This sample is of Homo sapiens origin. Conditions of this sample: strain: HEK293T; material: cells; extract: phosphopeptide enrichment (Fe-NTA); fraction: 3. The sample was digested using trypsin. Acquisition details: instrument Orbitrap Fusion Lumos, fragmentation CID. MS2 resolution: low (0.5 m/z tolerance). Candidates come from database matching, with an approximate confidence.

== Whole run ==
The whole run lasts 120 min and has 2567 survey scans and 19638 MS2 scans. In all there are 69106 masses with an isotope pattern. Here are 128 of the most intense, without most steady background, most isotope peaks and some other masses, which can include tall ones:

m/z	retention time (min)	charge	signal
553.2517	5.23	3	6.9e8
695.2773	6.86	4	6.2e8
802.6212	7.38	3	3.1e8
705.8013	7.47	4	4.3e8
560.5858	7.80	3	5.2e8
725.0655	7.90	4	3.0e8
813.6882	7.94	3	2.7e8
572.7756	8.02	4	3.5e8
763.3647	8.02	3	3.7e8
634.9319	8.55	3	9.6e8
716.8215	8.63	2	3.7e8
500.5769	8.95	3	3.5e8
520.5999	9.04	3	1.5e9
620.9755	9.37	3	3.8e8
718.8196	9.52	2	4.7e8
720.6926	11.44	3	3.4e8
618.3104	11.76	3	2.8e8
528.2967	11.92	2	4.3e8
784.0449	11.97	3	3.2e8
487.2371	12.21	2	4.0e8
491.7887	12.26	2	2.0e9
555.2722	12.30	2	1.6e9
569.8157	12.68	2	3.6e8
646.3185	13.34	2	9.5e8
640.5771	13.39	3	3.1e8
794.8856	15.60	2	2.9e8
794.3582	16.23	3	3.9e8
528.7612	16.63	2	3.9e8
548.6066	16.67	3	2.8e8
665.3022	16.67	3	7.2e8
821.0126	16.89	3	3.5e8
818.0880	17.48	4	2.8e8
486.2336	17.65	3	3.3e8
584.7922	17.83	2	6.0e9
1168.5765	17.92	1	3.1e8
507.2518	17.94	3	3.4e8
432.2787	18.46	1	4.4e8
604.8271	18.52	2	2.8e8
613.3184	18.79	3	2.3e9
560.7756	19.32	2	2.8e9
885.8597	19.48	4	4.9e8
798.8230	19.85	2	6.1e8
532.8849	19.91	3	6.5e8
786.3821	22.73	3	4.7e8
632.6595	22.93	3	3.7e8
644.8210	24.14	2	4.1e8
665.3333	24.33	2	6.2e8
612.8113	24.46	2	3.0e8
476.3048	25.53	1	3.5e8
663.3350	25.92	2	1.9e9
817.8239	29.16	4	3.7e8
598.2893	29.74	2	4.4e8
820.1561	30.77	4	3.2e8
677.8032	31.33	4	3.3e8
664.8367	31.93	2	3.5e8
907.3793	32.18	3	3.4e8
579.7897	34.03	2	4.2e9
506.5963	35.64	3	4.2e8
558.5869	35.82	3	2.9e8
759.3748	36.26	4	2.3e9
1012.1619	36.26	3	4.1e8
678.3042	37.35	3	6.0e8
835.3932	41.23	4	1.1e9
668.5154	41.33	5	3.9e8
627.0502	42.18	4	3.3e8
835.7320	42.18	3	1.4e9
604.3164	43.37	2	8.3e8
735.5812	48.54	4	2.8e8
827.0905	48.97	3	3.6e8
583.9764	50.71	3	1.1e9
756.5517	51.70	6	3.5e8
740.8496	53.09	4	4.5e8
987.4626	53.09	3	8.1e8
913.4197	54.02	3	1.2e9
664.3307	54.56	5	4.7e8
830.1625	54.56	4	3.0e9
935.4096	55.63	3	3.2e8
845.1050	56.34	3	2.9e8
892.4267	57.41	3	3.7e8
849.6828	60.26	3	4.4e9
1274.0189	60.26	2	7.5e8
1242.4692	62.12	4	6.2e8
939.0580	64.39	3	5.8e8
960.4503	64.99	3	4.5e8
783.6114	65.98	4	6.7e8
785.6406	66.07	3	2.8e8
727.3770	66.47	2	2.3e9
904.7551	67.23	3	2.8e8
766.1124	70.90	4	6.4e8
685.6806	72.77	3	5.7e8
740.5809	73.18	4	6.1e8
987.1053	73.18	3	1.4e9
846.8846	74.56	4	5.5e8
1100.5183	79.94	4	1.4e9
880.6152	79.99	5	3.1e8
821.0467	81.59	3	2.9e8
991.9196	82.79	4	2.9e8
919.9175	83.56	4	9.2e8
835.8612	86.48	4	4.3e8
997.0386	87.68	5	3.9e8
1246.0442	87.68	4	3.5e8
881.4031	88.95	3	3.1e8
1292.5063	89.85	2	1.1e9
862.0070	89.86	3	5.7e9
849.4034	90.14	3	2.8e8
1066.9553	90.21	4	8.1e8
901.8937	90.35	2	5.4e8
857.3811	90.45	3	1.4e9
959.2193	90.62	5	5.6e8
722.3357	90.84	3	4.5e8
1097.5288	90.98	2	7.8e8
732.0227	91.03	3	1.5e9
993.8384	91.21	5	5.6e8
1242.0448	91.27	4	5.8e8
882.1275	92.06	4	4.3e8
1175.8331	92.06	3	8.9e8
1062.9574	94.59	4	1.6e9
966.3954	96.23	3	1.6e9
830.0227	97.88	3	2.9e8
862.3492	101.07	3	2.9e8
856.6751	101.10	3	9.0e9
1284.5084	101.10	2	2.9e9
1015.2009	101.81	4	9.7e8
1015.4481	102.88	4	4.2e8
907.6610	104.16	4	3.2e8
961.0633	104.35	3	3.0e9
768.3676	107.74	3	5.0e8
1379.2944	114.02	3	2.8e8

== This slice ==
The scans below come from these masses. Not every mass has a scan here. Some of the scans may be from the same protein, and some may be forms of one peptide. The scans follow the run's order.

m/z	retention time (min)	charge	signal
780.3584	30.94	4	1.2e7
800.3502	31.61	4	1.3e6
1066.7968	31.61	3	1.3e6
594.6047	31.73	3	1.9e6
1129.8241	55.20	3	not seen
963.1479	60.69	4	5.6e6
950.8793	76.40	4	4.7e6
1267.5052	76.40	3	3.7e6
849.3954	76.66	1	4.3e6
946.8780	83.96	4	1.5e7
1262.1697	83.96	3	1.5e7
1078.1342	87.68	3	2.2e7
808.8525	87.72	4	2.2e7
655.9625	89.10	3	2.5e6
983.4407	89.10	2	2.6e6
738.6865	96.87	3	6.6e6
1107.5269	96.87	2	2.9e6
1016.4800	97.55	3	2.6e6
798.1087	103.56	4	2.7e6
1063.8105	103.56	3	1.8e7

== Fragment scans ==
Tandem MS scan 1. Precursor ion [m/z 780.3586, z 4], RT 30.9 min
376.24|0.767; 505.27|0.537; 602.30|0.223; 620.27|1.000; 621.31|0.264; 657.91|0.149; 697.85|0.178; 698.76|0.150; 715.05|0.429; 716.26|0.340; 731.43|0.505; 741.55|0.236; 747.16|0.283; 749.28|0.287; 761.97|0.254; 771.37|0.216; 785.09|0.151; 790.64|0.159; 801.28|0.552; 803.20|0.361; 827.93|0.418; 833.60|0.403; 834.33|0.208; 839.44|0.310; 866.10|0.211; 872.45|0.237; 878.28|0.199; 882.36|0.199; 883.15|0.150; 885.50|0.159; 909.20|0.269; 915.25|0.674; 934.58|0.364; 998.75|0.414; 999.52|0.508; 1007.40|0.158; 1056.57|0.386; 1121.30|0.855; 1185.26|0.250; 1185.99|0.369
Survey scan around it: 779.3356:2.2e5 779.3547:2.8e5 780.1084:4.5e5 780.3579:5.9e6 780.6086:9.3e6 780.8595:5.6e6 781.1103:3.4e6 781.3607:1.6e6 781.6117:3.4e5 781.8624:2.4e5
Match: [+229.1629]-NGSLDS[+79.9663]PGK[+229.1629]QDTEEDEEEDEK[+229.1629] 75%; alternatively [+229.1629]-NGS[+79.9663]LDSPGK[+229.1629]QDTEEDEEEDEK[+229.1629] 15%; alternatively [+229.1629]-NGSLDSPGK[+229.1629]QDT[+79.9663]EEDEEEDEK[+229.1629] 5%
From: Nuclear migration protein nudC (NUDC, Q9Y266)
Fragment annotation, assuming the first: 620.27 y3, 1121.30 b16^2+, 376.24 y1, 505.27 y2, 998.75 b14^2+, 1056.57 b15^2+, 1185.99 b17^2+, 934.58 b13^2+, 749.28 y4, 621.31 y3 isotope, 761.97 b10^2+, 741.55 y10^2+, 602.30 y3-H2O, 882.36 b7-H3PO4, 878.28 y5, 697.85 b9^2+, 885.50 b13-H3PO4^2+, 1007.40 y6

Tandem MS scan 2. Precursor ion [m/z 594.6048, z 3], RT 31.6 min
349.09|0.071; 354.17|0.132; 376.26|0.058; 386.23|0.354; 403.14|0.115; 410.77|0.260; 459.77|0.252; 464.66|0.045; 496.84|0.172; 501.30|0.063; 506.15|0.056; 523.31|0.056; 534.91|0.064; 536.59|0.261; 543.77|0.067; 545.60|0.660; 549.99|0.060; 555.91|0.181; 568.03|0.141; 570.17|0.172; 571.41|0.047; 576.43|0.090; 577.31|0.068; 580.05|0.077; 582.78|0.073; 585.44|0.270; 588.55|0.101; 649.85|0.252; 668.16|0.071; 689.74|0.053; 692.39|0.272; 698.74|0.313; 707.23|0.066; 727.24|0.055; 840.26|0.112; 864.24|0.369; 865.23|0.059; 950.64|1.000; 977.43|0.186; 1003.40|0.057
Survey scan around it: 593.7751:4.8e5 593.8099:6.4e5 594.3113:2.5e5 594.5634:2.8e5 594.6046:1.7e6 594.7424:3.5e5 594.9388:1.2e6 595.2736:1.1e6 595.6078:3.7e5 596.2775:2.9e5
Match: [+229.1629]-YLADGDLHS[+79.9663]DGPGR 99%
From: Claspin (CLSPN, Q9HAW4)
Fragment annotation: 545.60 y10^2+, 864.24 b6, 386.23 y4, 698.74 b10^2+, 692.39 b4, 410.77 y8-H3PO4^2+, 649.85 b10-H3PO4^2+, 459.77 y8^2+, 977.43 b7, 496.84 y10-H3PO4^2+, 570.17 y6-H3PO4, 354.17 y7-H3PO4^2+, 403.14 y7^2+, 588.55 p-H2O^3+, 668.16 y6, 707.23 y7-H3PO4, 501.30 y5, 865.23 b6 isotope, 506.15 b2, 689.74 b10-H2O^2+

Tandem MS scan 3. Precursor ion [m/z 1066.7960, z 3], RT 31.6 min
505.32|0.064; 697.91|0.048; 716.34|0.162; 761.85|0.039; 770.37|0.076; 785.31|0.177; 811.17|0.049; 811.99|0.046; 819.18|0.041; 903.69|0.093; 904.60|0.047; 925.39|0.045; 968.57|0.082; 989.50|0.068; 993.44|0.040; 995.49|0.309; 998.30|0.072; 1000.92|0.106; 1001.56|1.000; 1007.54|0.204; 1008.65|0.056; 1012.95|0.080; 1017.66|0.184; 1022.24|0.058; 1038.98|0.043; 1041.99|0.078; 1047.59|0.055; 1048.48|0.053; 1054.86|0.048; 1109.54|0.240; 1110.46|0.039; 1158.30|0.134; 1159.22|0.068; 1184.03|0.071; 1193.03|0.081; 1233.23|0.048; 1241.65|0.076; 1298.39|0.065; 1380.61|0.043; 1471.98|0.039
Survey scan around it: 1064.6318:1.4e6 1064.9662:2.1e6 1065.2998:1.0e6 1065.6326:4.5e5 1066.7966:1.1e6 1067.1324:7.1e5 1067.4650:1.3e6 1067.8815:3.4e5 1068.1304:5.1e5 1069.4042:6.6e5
Match: [+229.1629]-NGSLDS[+79.9663]PGK[+229.1629]QDT[+79.9663]EEDEEEDEK[+229.1629] 99%
From: Nuclear migration protein nudC (NUDC, Q9Y266)
Fragment annotation: 1109.54 y15-H3PO4^2+, 1007.54 y6, 785.31 b6-H3PO4, 716.34 b5, 1158.30 y15^2+, 1193.03 y16-H3PO4^2+, 770.37 b11-H3PO4^2+, 989.50 y6-H2O, 1298.39 b19-H3PO4^2+, 505.32 y2, 1008.65 y6 isotope, 1047.59 b15-H3PO4^2+, 697.91 b9^2+, 925.39 b13-H3PO4^2+, 1038.98 b14^2+, 1380.61 y9, 761.85 b10^2+

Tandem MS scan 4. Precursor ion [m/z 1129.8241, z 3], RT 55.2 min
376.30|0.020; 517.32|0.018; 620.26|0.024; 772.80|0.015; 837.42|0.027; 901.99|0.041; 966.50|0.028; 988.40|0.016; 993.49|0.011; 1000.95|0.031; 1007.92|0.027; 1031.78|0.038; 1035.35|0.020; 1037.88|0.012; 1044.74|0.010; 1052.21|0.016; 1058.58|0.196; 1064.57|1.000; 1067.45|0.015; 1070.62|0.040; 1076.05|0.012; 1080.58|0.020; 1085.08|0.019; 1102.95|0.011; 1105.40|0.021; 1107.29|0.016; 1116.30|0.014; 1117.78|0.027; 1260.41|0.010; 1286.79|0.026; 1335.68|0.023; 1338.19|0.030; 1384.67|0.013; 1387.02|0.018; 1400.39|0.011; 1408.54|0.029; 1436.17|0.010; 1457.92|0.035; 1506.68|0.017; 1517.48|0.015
Match: [+229.1629]-SSLPVTEDEK[+229.1629]EEES[+79.9663]S[+79.9663]EEEDEDK[+229.1629] 99%
From: AT-rich interactive domain-containing protein 4A (ARID4A, P29374)
Fragment annotation: 1058.58 b8, 901.99 b12^2+, 1457.92 b21-H3PO4^2+, 1000.95 b14-H3PO4^2+, 1338.19 y17^2+, 966.50 b13^2+, 837.42 b11^2+, 620.26 y3, 1335.68 b19-H3PO4^2+, 1105.40 y7-NH3

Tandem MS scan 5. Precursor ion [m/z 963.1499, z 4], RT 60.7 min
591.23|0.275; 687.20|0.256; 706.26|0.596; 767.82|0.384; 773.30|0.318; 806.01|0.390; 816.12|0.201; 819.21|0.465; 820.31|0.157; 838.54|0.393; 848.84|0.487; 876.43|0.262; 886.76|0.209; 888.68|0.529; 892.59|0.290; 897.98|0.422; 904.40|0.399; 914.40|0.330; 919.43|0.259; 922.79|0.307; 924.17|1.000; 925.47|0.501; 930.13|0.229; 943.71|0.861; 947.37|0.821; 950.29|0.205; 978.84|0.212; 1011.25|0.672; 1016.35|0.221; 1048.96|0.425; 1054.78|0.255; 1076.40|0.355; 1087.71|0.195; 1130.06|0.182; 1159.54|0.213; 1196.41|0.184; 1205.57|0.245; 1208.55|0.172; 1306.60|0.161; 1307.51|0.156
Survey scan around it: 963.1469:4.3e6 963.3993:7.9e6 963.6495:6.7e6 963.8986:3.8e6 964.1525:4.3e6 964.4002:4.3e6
Match: [+229.1629]-NIDDAS[+79.9663]QM[+15.9949]DLFHRDSDDDQTEEQLDESEAR 70%; alternatively [+229.1629]-NIDDASQM[+15.9949]DLFHRDS[+79.9663]DDDQTEEQLDESEAR 20%
From: Claspin (CLSPN, Q9HAW4)
Fragment annotation, assuming the first: 947.37 y8, 1011.25 b23^3+, 706.26 y6, 925.47 b6 or b21^3+, 848.84 b19^3+, 819.21 y7, 1048.96 b24^3+, 806.01 b18^3+, 767.82 b17^3+, 1076.40 y9, 591.23 y5, 687.20 b4, 1205.57 y10, 1016.35 b24-H3PO4^3+, 1159.54 b18-H3PO4^2+, 1208.55 b18^2+, 1306.60 y11, 820.31 y7 isotope, 1307.51 y11 isotope

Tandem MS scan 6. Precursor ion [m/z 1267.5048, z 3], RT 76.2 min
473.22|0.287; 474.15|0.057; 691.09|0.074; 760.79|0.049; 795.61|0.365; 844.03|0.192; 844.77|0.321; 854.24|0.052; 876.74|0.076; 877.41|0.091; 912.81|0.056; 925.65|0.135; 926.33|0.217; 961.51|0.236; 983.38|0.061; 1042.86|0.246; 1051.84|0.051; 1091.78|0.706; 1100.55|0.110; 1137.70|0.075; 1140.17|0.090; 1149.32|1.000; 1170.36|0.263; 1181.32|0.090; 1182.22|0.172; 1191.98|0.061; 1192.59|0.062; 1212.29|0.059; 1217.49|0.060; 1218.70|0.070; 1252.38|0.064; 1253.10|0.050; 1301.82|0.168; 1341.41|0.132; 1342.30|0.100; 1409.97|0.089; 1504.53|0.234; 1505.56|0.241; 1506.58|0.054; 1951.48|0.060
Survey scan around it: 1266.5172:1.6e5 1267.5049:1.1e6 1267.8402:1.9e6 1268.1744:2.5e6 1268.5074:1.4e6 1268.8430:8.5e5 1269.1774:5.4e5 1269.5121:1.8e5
Match: [+42.0106]-SYPADDYESEAAYDPYAYPS[+79.9663]DYDM[+15.9949]HTGDPK[+229.1629] 40%; alternatively [+42.0106]-SYPADDYESEAAYDPYAYPSDYDM[+15.9949]HT[+79.9663]GDPK[+229.1629] 30%; alternatively [+42.0106]-SYPADDYESEAAYDPYAYPSDY[+79.9663]DM[+15.9949]HTGDPK[+229.1629] 15%
From: Eukaryotic translation initiation factor 3 subunit L (EIF3L, Q9Y262)
Fragment annotation, assuming the first: 1149.32 y17^2+, 1091.78 y16^2+, 795.61 y12-H3PO4^2+ or y11^2+, 844.77 y19^3+ or y12^2+, 473.22 y2, 1170.36 y28^3+, 1042.86 y15^2+, 1505.56 b13 isotope, 961.51 y14^2+, 1504.53 b13, 926.33 y13^2+, 1301.82 y20^2+, 1341.41 b12, 1342.30 b12 isotope, 1140.17 y17-H2O^2+ or b20-H3PO4^2+, 1181.32 b10-H2O or y18-H3PO4^2+, 1409.97 y22^2+, 876.74 y13-H3PO4^2+, 691.09 b6, 983.38 b8, 1191.98 y29-H3PO4^3+, 1217.49 y19-H3PO4^2+, 474.15 y2 isotope, 912.81 y14-H3PO4^2+, 854.24 b7

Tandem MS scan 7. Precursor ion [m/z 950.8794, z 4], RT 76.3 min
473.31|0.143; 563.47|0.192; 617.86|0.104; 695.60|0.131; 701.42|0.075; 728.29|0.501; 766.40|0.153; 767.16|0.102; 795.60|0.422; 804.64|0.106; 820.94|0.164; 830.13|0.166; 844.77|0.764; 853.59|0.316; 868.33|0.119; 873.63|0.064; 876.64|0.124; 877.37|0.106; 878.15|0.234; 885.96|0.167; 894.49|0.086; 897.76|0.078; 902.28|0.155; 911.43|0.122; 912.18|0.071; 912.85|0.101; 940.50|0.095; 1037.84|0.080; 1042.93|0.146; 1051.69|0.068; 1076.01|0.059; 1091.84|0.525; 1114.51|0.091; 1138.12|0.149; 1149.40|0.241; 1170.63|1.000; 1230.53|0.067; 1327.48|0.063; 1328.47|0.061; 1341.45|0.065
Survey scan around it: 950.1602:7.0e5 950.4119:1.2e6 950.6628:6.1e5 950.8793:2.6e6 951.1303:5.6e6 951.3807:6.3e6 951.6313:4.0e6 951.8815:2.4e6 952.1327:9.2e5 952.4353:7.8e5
Match: [+42.0106]-SYPADDYESEAAYDPYAYPS[+79.9663]DYDM[+15.9949]HTGDPK[+229.1629] 40%; alternatively [+42.0106]-SYPADDYESEAAYDPYAYPSDY[+79.9663]DM[+15.9949]HTGDPK[+229.1629] 25%; alternatively [+42.0106]-SYPADDYESEAAYDPYAYPSDYDM[+15.9949]HT[+79.9663]GDPK[+229.1629] 20%; alternatively [+42.0106]-SYPADDYESEAAYDPY[+79.9663]AYPSDYDM[+15.9949]HTGDPK[+229.1629] 15%
From: Eukaryotic translation initiation factor 3 subunit L (EIF3L, Q9Y262)
Fragment annotation, assuming the first: 1170.63 y28^3+, 844.77 y19^3+ or y12^2+, 1091.84 y16^2+, 728.29 y16^3+, 795.60 y12-H3PO4^2+ or y11^2+, 1149.40 y17^2+, 820.94 y18^3+, 766.40 y17^3+, 1138.12 y27^3+, 1042.93 y15^2+, 473.31 y2, 695.60 y16-H3PO4^3+ or y15^3+, 911.43 y21^3+, 868.33 y20^3+, 940.50 b16^2+, 1230.53 y18^2+, 1341.45 b12, 1076.01 y25^3+

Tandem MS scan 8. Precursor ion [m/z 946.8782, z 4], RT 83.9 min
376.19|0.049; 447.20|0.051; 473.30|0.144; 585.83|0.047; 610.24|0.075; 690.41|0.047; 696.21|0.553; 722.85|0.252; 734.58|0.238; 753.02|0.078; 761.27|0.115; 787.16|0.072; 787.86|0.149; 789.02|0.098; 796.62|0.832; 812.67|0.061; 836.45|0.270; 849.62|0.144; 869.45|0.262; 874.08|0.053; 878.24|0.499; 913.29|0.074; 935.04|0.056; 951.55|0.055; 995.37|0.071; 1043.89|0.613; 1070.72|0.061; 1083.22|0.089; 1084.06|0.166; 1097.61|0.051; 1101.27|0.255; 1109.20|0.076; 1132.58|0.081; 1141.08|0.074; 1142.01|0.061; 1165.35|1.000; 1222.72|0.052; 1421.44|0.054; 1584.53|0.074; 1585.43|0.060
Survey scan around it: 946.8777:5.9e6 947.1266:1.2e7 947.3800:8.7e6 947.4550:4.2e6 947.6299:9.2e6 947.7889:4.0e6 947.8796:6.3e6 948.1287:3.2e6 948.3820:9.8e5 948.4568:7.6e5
Match: [+42.0106]-S[+79.9663]YPADDYESEAAYDPYAYPSDYDMHTGDPK[+229.1629] 55%; alternatively [+42.0106]-SYPADDYES[+79.9663]EAAYDPYAYPSDYDMHTGDPK[+229.1629] 15%; alternatively [+42.0106]-SYPADDY[+79.9663]ESEAAYDPYAYPSDYDMHTGDPK[+229.1629] 5%; alternatively [+42.0106]-SY[+79.9663]PADDYESEAAYDPYAYPSDYDMHTGDPK[+229.1629] 5%; alternatively none of these 20%
From: Eukaryotic translation initiation factor 3 subunit L (EIF3L, Q9Y262)
Fragment annotation, assuming the first: 796.62 y12^2+, 1043.89 y16^2+ or y25^3+, 696.21 y16^3+, 878.24 y13^2+, 836.45 b7-H3PO4 or y20^3+, 1101.27 y17^2+, 734.58 y17^3+, 473.30 y2, 849.62 b15-H3PO4^2+, 1584.53 b13, 913.29 y14^2+, 995.37 y15^2+, 812.67 y19^3+, 1585.43 b13 isotope, 1421.44 b12, 376.19 y1

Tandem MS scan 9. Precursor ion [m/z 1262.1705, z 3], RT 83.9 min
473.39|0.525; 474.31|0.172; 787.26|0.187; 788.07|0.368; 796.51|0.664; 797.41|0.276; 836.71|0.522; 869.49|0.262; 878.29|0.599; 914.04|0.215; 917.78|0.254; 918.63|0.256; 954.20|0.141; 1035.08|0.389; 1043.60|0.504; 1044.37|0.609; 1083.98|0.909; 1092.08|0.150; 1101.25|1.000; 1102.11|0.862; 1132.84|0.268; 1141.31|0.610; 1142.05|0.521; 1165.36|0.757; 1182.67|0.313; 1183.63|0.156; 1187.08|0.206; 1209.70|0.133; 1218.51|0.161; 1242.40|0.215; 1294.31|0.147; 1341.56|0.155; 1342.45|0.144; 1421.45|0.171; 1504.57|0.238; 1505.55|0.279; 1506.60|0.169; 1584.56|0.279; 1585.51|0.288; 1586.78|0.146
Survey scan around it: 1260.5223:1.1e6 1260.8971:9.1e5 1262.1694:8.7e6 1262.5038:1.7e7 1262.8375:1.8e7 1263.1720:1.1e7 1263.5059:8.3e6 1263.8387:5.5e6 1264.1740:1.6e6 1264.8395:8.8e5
Match: [+42.0106]-S[+79.9663]YPADDYESEAAYDPYAYPSDYDMHTGDPK[+229.1629] 35%; alternatively [+42.0106]-SYPADDYES[+79.9663]EAAYDPYAYPSDYDMHTGDPK[+229.1629] 30%; alternatively [+42.0106]-SYPADDY[+79.9663]ESEAAYDPYAYPSDYDMHTGDPK[+229.1629] 10%; alternatively [+42.0106]-SY[+79.9663]PADDYESEAAYDPYAYPSDYDMHTGDPK[+229.1629] 5%; alternatively none of these 20%
From: Eukaryotic translation initiation factor 3 subunit L (EIF3L, Q9Y262)
Fragment annotation, assuming the first: 1101.25 y17^2+, 796.51 y12^2+, 473.39 y2, 1043.60 y16^2+, 1182.67 y18^2+, 1585.51 b13 isotope, 1584.56 b13, 474.31 y2 isotope, 1421.45 b12, 1218.51 y19^2+, 1092.08 y17-H2O^2+

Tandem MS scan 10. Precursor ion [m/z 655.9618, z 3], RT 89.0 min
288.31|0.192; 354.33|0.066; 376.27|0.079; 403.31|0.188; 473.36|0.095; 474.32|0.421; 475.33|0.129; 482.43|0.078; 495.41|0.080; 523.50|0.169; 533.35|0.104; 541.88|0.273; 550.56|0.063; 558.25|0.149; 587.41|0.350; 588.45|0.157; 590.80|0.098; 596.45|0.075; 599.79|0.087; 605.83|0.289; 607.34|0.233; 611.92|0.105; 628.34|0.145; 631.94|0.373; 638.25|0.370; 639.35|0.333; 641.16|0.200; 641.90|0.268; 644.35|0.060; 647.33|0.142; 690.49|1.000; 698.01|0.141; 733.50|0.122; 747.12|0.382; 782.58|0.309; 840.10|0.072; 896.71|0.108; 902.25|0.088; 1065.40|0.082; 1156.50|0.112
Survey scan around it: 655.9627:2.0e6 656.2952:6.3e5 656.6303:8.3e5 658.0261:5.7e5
Match: [+229.1629]-AGFDS[+79.9663]DYDQALADIR 90%
From: DNA mismatch repair protein Msh6 (MSH6, P52701)
Fragment annotation: 690.49 b10^2+, 474.32 y4, 747.12 b11^2+, 587.41 y5, 782.58 b12^2+, 605.83 b9-H3PO4^2+, 541.88 b8-H3PO4^2+, 288.31 y2, 403.31 y3, 588.45 y5 isotope, 698.01 b11-H3PO4^2+, 475.33 y4 isotope, 733.50 b12-H3PO4^2+, 896.71 b14^2+, 902.25 b6, 1065.40 b7, 840.10 b13^2+

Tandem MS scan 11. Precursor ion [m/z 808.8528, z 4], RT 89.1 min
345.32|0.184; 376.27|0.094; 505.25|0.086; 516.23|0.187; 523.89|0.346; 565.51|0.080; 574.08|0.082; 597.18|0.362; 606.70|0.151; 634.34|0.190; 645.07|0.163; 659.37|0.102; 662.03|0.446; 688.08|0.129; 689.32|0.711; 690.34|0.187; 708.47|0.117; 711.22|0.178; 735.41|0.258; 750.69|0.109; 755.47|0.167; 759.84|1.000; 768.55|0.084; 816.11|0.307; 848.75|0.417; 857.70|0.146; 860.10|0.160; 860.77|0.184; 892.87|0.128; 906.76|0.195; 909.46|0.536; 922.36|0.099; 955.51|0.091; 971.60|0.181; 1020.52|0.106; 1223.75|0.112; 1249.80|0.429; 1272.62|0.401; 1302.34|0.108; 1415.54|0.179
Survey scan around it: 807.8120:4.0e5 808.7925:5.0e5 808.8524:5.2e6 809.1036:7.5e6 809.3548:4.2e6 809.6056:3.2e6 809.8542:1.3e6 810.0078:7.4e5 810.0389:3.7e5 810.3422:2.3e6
Match: [+229.1629]-VIS[+79.9663]DS[+79.9663]ES[+79.9663]DIGGS[+79.9663]DVEFK[+229.1629]PDTK[+229.1629] 90%
From: DNA mismatch repair protein Msh6 (MSH6, P52701)
Fragment annotation: 689.32 y4, 909.46 y12^2+, 662.03 y7^2+, 848.75 b12^2+, 1272.62 b17^2+, 523.89 y5^2+, 906.76 b14-H3PO4^2+ or b13^2+, 690.34 y4 isotope, 860.77 y12-H3PO4^2+, 345.32 y4^2+, 971.60 b15-H3PO4^2+, 1415.54 b9, 606.70 y12^3+, 857.70 b13-H3PO4^2+, 688.08 b10-H3PO4^2+, 708.47 b9^2+, 1223.75 b17-H3PO4^2+, 1302.34 b8, 1020.52 b15^2+ or b6, 922.36 b6-H3PO4, 376.27 y1

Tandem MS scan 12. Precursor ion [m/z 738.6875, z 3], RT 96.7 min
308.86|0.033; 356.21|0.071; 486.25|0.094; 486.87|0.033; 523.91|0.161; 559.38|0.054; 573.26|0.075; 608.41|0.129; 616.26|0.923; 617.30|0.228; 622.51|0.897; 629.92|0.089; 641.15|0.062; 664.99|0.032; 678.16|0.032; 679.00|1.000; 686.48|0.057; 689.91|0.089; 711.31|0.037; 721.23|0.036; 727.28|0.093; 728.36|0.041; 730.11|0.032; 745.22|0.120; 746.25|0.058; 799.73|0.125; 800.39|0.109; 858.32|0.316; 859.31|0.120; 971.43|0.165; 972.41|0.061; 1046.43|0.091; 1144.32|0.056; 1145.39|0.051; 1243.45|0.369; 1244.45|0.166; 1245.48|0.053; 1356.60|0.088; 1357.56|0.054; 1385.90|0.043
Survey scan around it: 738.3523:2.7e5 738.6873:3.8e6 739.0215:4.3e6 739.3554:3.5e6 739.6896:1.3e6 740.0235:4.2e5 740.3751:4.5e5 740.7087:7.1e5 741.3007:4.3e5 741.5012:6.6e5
Match: [+229.1629]-LGADEDS[+79.9663]FVILEPETNR 90%
From: Claspin (CLSPN, Q9HAW4)
Fragment annotation: 679.00 b10^2+, 616.26 y5, 622.51 b9^2+, 1243.45 b9, 858.32 y7, 617.30 y5 isotope, 1244.45 b9 isotope, 971.43 y8, 523.91 b8-H3PO4^2+, 799.73 b12^2+ or b13-H3PO4^2+, 745.22 y6, 859.31 y7 isotope, 486.25 y8^2+, 727.28 y6-H2O, 1046.43 b8-H3PO4, 629.92 b10-H3PO4^2+, 1356.60 b10, 972.41 y8 isotope, 746.25 y6 isotope, 686.48 b11-H3PO4^2+, 1144.32 b8, 1357.56 b10 isotope, 728.36 y6-H2O isotope, 308.86 y5^2+

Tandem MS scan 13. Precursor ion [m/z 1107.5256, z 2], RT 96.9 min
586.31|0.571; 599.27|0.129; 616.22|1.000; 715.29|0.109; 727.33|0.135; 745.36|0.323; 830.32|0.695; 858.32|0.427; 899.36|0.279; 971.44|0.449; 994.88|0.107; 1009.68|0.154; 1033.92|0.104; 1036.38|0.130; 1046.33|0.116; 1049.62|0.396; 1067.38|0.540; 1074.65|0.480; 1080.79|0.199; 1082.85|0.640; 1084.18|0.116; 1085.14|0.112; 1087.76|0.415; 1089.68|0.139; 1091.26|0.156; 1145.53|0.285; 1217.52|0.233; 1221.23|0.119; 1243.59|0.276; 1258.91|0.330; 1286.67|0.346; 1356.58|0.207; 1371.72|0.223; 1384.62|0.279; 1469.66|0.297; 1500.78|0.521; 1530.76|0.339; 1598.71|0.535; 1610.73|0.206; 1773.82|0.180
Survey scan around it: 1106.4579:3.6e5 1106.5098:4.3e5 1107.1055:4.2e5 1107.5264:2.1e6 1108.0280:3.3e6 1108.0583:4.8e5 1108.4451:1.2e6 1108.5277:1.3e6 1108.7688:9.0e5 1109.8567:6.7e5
The same neutral mass as scan 12, in a different charge state and at about the same time. Recurring here: scan 12's b9, b10, y5, y6, y7 and y8.
Match: [+229.1629]-LGADEDS[+79.9663]FVILEPETNR 99%
From: Claspin (CLSPN, Q9HAW4)
Fragment annotation: 616.22 y5, 830.32 b6, 586.31 b4, 1598.71 b12, 1500.78 b12-H3PO4, 971.44 y8, 858.32 y7, 1286.67 y11-H3PO4, 1530.76 y13-H3PO4, 745.36 y6, 1469.66 b11, 1145.53 b9-H3PO4, 1384.62 y11, 899.36 b7-H3PO4, 1243.59 b9, 1217.52 y10, 1371.72 b11-H3PO4, 1356.58 b10, 1610.73 y13-H2O, 1773.82 y16-H3PO4, 727.33 y6-H2O, 599.27 y5-NH3, 1046.33 b8-H3PO4, 715.29 b5

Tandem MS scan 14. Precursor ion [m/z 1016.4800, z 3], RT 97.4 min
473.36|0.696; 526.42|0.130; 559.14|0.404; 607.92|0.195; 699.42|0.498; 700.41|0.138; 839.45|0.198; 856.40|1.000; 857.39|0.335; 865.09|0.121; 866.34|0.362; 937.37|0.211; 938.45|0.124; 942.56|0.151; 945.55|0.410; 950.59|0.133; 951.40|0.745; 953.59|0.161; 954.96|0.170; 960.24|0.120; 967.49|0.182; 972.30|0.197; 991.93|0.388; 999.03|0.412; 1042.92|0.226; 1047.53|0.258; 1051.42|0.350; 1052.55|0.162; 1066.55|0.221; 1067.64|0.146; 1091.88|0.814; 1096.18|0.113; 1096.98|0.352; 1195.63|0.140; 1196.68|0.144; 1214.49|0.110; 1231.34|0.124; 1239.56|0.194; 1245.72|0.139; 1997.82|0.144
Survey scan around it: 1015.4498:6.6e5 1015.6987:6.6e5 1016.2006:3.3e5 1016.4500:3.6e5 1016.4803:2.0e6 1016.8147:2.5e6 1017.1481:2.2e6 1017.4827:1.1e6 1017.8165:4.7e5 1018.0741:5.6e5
Match: [+229.1629]-LSEPSLPIEDS[+79.9663]QDLYNAS[+79.9663]PEPK[+229.1629] 95%
From: Claspin (CLSPN, Q9HAW4)
Fragment annotation: 856.40 b6, 1091.88 b17^2+, 473.36 y2, 699.42 y4, 999.03 b15^2+, 559.14 b3, 866.34 y5, 1051.42 y7, 857.39 b6 isotope, 1042.92 b17-H3PO4^2+, 1066.55 b8, 937.37 y6, 839.45 y6-H3PO4, 607.92 y8^2+, 1239.56 b20-H3PO4^2+, 1052.55 y7 isotope, 953.59 b7 or y7-H3PO4, 942.56 y14-H3PO4^2+, 1067.64 b8 isotope, 1196.68 y18^2+, 1195.63 b9, 700.41 y4 isotope, 526.42 y7^2+, 938.45 y6 isotope, 1096.18 y16^2+, 1214.49 y8

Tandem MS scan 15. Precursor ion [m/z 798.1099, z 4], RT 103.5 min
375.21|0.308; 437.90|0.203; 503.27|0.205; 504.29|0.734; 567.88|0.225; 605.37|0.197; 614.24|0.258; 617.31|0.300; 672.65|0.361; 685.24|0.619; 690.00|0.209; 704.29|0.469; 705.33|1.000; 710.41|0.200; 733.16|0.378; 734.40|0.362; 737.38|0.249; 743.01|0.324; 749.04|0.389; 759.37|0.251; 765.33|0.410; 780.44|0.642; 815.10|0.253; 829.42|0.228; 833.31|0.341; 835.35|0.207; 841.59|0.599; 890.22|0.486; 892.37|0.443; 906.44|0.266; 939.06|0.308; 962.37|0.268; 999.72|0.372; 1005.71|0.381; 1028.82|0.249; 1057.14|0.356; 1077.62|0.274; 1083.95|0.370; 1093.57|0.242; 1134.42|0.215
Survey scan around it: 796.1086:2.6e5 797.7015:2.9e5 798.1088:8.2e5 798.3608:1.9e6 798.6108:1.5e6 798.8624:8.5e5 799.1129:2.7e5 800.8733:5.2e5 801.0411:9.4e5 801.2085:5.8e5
Match: [+229.1629]-DLFETGLEDENNS[+79.9663]PLEDEESLESIR 99%
From: Claspin (CLSPN, Q9HAW4)
Fragment annotation: 504.29 y4, 704.29 y6, 892.37 b6, 1005.71 b7, 1057.14 b16^2+, 833.31 y7, 375.21 y3, 617.31 y5, 1077.62 y9, 962.37 y8, 906.44 y15^2+, 1028.82 y17^2+, 567.88 b8^2+, 1134.42 b8, 690.00 b10^2+, 835.35 b5, 503.27 b7^2+, 605.37 b3

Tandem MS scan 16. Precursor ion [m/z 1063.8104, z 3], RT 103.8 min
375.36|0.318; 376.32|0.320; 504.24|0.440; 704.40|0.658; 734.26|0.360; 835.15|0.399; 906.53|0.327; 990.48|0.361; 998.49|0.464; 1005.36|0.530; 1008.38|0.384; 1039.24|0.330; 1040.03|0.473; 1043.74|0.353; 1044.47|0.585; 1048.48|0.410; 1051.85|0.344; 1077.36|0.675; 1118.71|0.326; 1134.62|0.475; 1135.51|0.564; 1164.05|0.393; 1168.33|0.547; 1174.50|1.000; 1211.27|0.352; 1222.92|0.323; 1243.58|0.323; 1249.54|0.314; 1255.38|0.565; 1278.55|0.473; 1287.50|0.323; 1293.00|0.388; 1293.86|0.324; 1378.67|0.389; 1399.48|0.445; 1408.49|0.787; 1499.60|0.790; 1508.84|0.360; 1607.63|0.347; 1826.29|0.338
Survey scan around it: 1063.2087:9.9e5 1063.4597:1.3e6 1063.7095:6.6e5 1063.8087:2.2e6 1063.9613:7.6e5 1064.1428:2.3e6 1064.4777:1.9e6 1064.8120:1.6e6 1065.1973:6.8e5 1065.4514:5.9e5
The same neutral mass as scan 15, in a different charge state and at about the same time. The peaks in common include scan 15's b7, b8, y3, y4, y6, y9 and y15^2+.
Match: [+229.1629]-DLFETGLEDENNS[+79.9663]PLEDEESLESIR 90%
From: Claspin (CLSPN, Q9HAW4)
Fragment annotation: 1408.49 b22^2+, 1077.36 y9, 704.40 y6, 1005.36 b7, 1134.62 b8, 504.24 y4, 1378.67 b10, 1293.00 y22^2+, 734.26 b4, 906.53 y15^2+, 1243.58 b19^2+, 1287.50 b20^2+, 375.36 y3, 1249.54 b9

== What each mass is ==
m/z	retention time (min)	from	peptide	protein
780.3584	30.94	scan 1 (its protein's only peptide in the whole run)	[+229.1629]-NGSLDS[+79.9663]PGK[+229.1629]QDTEEDEEEDEK[+229.1629] (site uncertain)	NUDC (rests on one peptide)
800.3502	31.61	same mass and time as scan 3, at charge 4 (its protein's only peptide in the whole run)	[+229.1629]-NGSLDS[+79.9663]PGK[+229.1629]QDT[+79.9663]EEDEEEDEK[+229.1629]	NUDC (rests on one peptide)
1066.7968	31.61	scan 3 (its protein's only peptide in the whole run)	[+229.1629]-NGSLDS[+79.9663]PGK[+229.1629]QDT[+79.9663]EEDEEEDEK[+229.1629]	NUDC (rests on one peptide)
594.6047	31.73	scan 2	[+229.1629]-YLADGDLHS[+79.9663]DGPGR	CLSPN
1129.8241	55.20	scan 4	[+229.1629]-SSLPVTEDEK[+229.1629]EEES[+79.9663]S[+79.9663]EEEDEDK[+229.1629]	ARID4A
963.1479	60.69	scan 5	[+229.1629]-NIDDAS[+79.9663]QM[+15.9949]DLFHRDSDDDQTEEQLDESEAR (site uncertain)	CLSPN
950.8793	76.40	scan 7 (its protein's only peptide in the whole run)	[+42.0106]-SYPADDYESEAAYDPYAYPS[+79.9663]DYDM[+15.9949]HTGDPK[+229.1629] (site uncertain)	EIF3L (rests on one peptide)
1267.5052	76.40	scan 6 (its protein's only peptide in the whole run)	[+42.0106]-SYPADDYESEAAYDPYAYPS[+79.9663]DYDM[+15.9949]HTGDPK[+229.1629] (site uncertain)	EIF3L (rests on one peptide)
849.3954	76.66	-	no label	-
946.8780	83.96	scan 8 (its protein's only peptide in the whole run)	[+42.0106]-S[+79.9663]YPADDYESEAAYDPYAYPSDYDMHTGDPK[+229.1629] (site uncertain)	EIF3L (rests on one peptide)
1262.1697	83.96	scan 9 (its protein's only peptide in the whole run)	[+42.0106]-S[+79.9663]YPADDYESEAAYDPYAYPSDYDMHTGDPK[+229.1629] (site uncertain)	EIF3L (rests on one peptide)
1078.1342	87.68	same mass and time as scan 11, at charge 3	[+229.1629]-VIS[+79.9663]DS[+79.9663]ES[+79.9663]DIGGS[+79.9663]DVEFK[+229.1629]PDTK[+229.1629]	MSH6
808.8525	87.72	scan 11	[+229.1629]-VIS[+79.9663]DS[+79.9663]ES[+79.9663]DIGGS[+79.9663]DVEFK[+229.1629]PDTK[+229.1629]	MSH6
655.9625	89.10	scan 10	[+229.1629]-AGFDS[+79.9663]DYDQALADIR	MSH6
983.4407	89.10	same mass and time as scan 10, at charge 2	[+229.1629]-AGFDS[+79.9663]DYDQALADIR	MSH6
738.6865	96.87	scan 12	[+229.1629]-LGADEDS[+79.9663]FVILEPETNR	CLSPN
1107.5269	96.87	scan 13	[+229.1629]-LGADEDS[+79.9663]FVILEPETNR	CLSPN
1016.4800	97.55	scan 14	[+229.1629]-LSEPSLPIEDS[+79.9663]QDLYNAS[+79.9663]PEPK[+229.1629]	CLSPN
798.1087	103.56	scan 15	[+229.1629]-DLFETGLEDENNS[+79.9663]PLEDEESLESIR	CLSPN
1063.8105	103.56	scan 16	[+229.1629]-DLFETGLEDENNS[+79.9663]PLEDEESLESIR	CLSPN

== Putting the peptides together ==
- Scans 2, 5, 12, 13, 14, 15 and 16: 5 peptides of Claspin (CLSPN, Q9HAW4). These scans cover residues 213-237, 510-526, 829-850, 1121-1134 and 1142-1171 of its 1339 residues.
- Scans 10 and 11: 2 peptides of DNA mismatch repair protein Msh6 (MSH6, P52701). These scans cover residues 250-270 and 931-945 of its 1360 residues.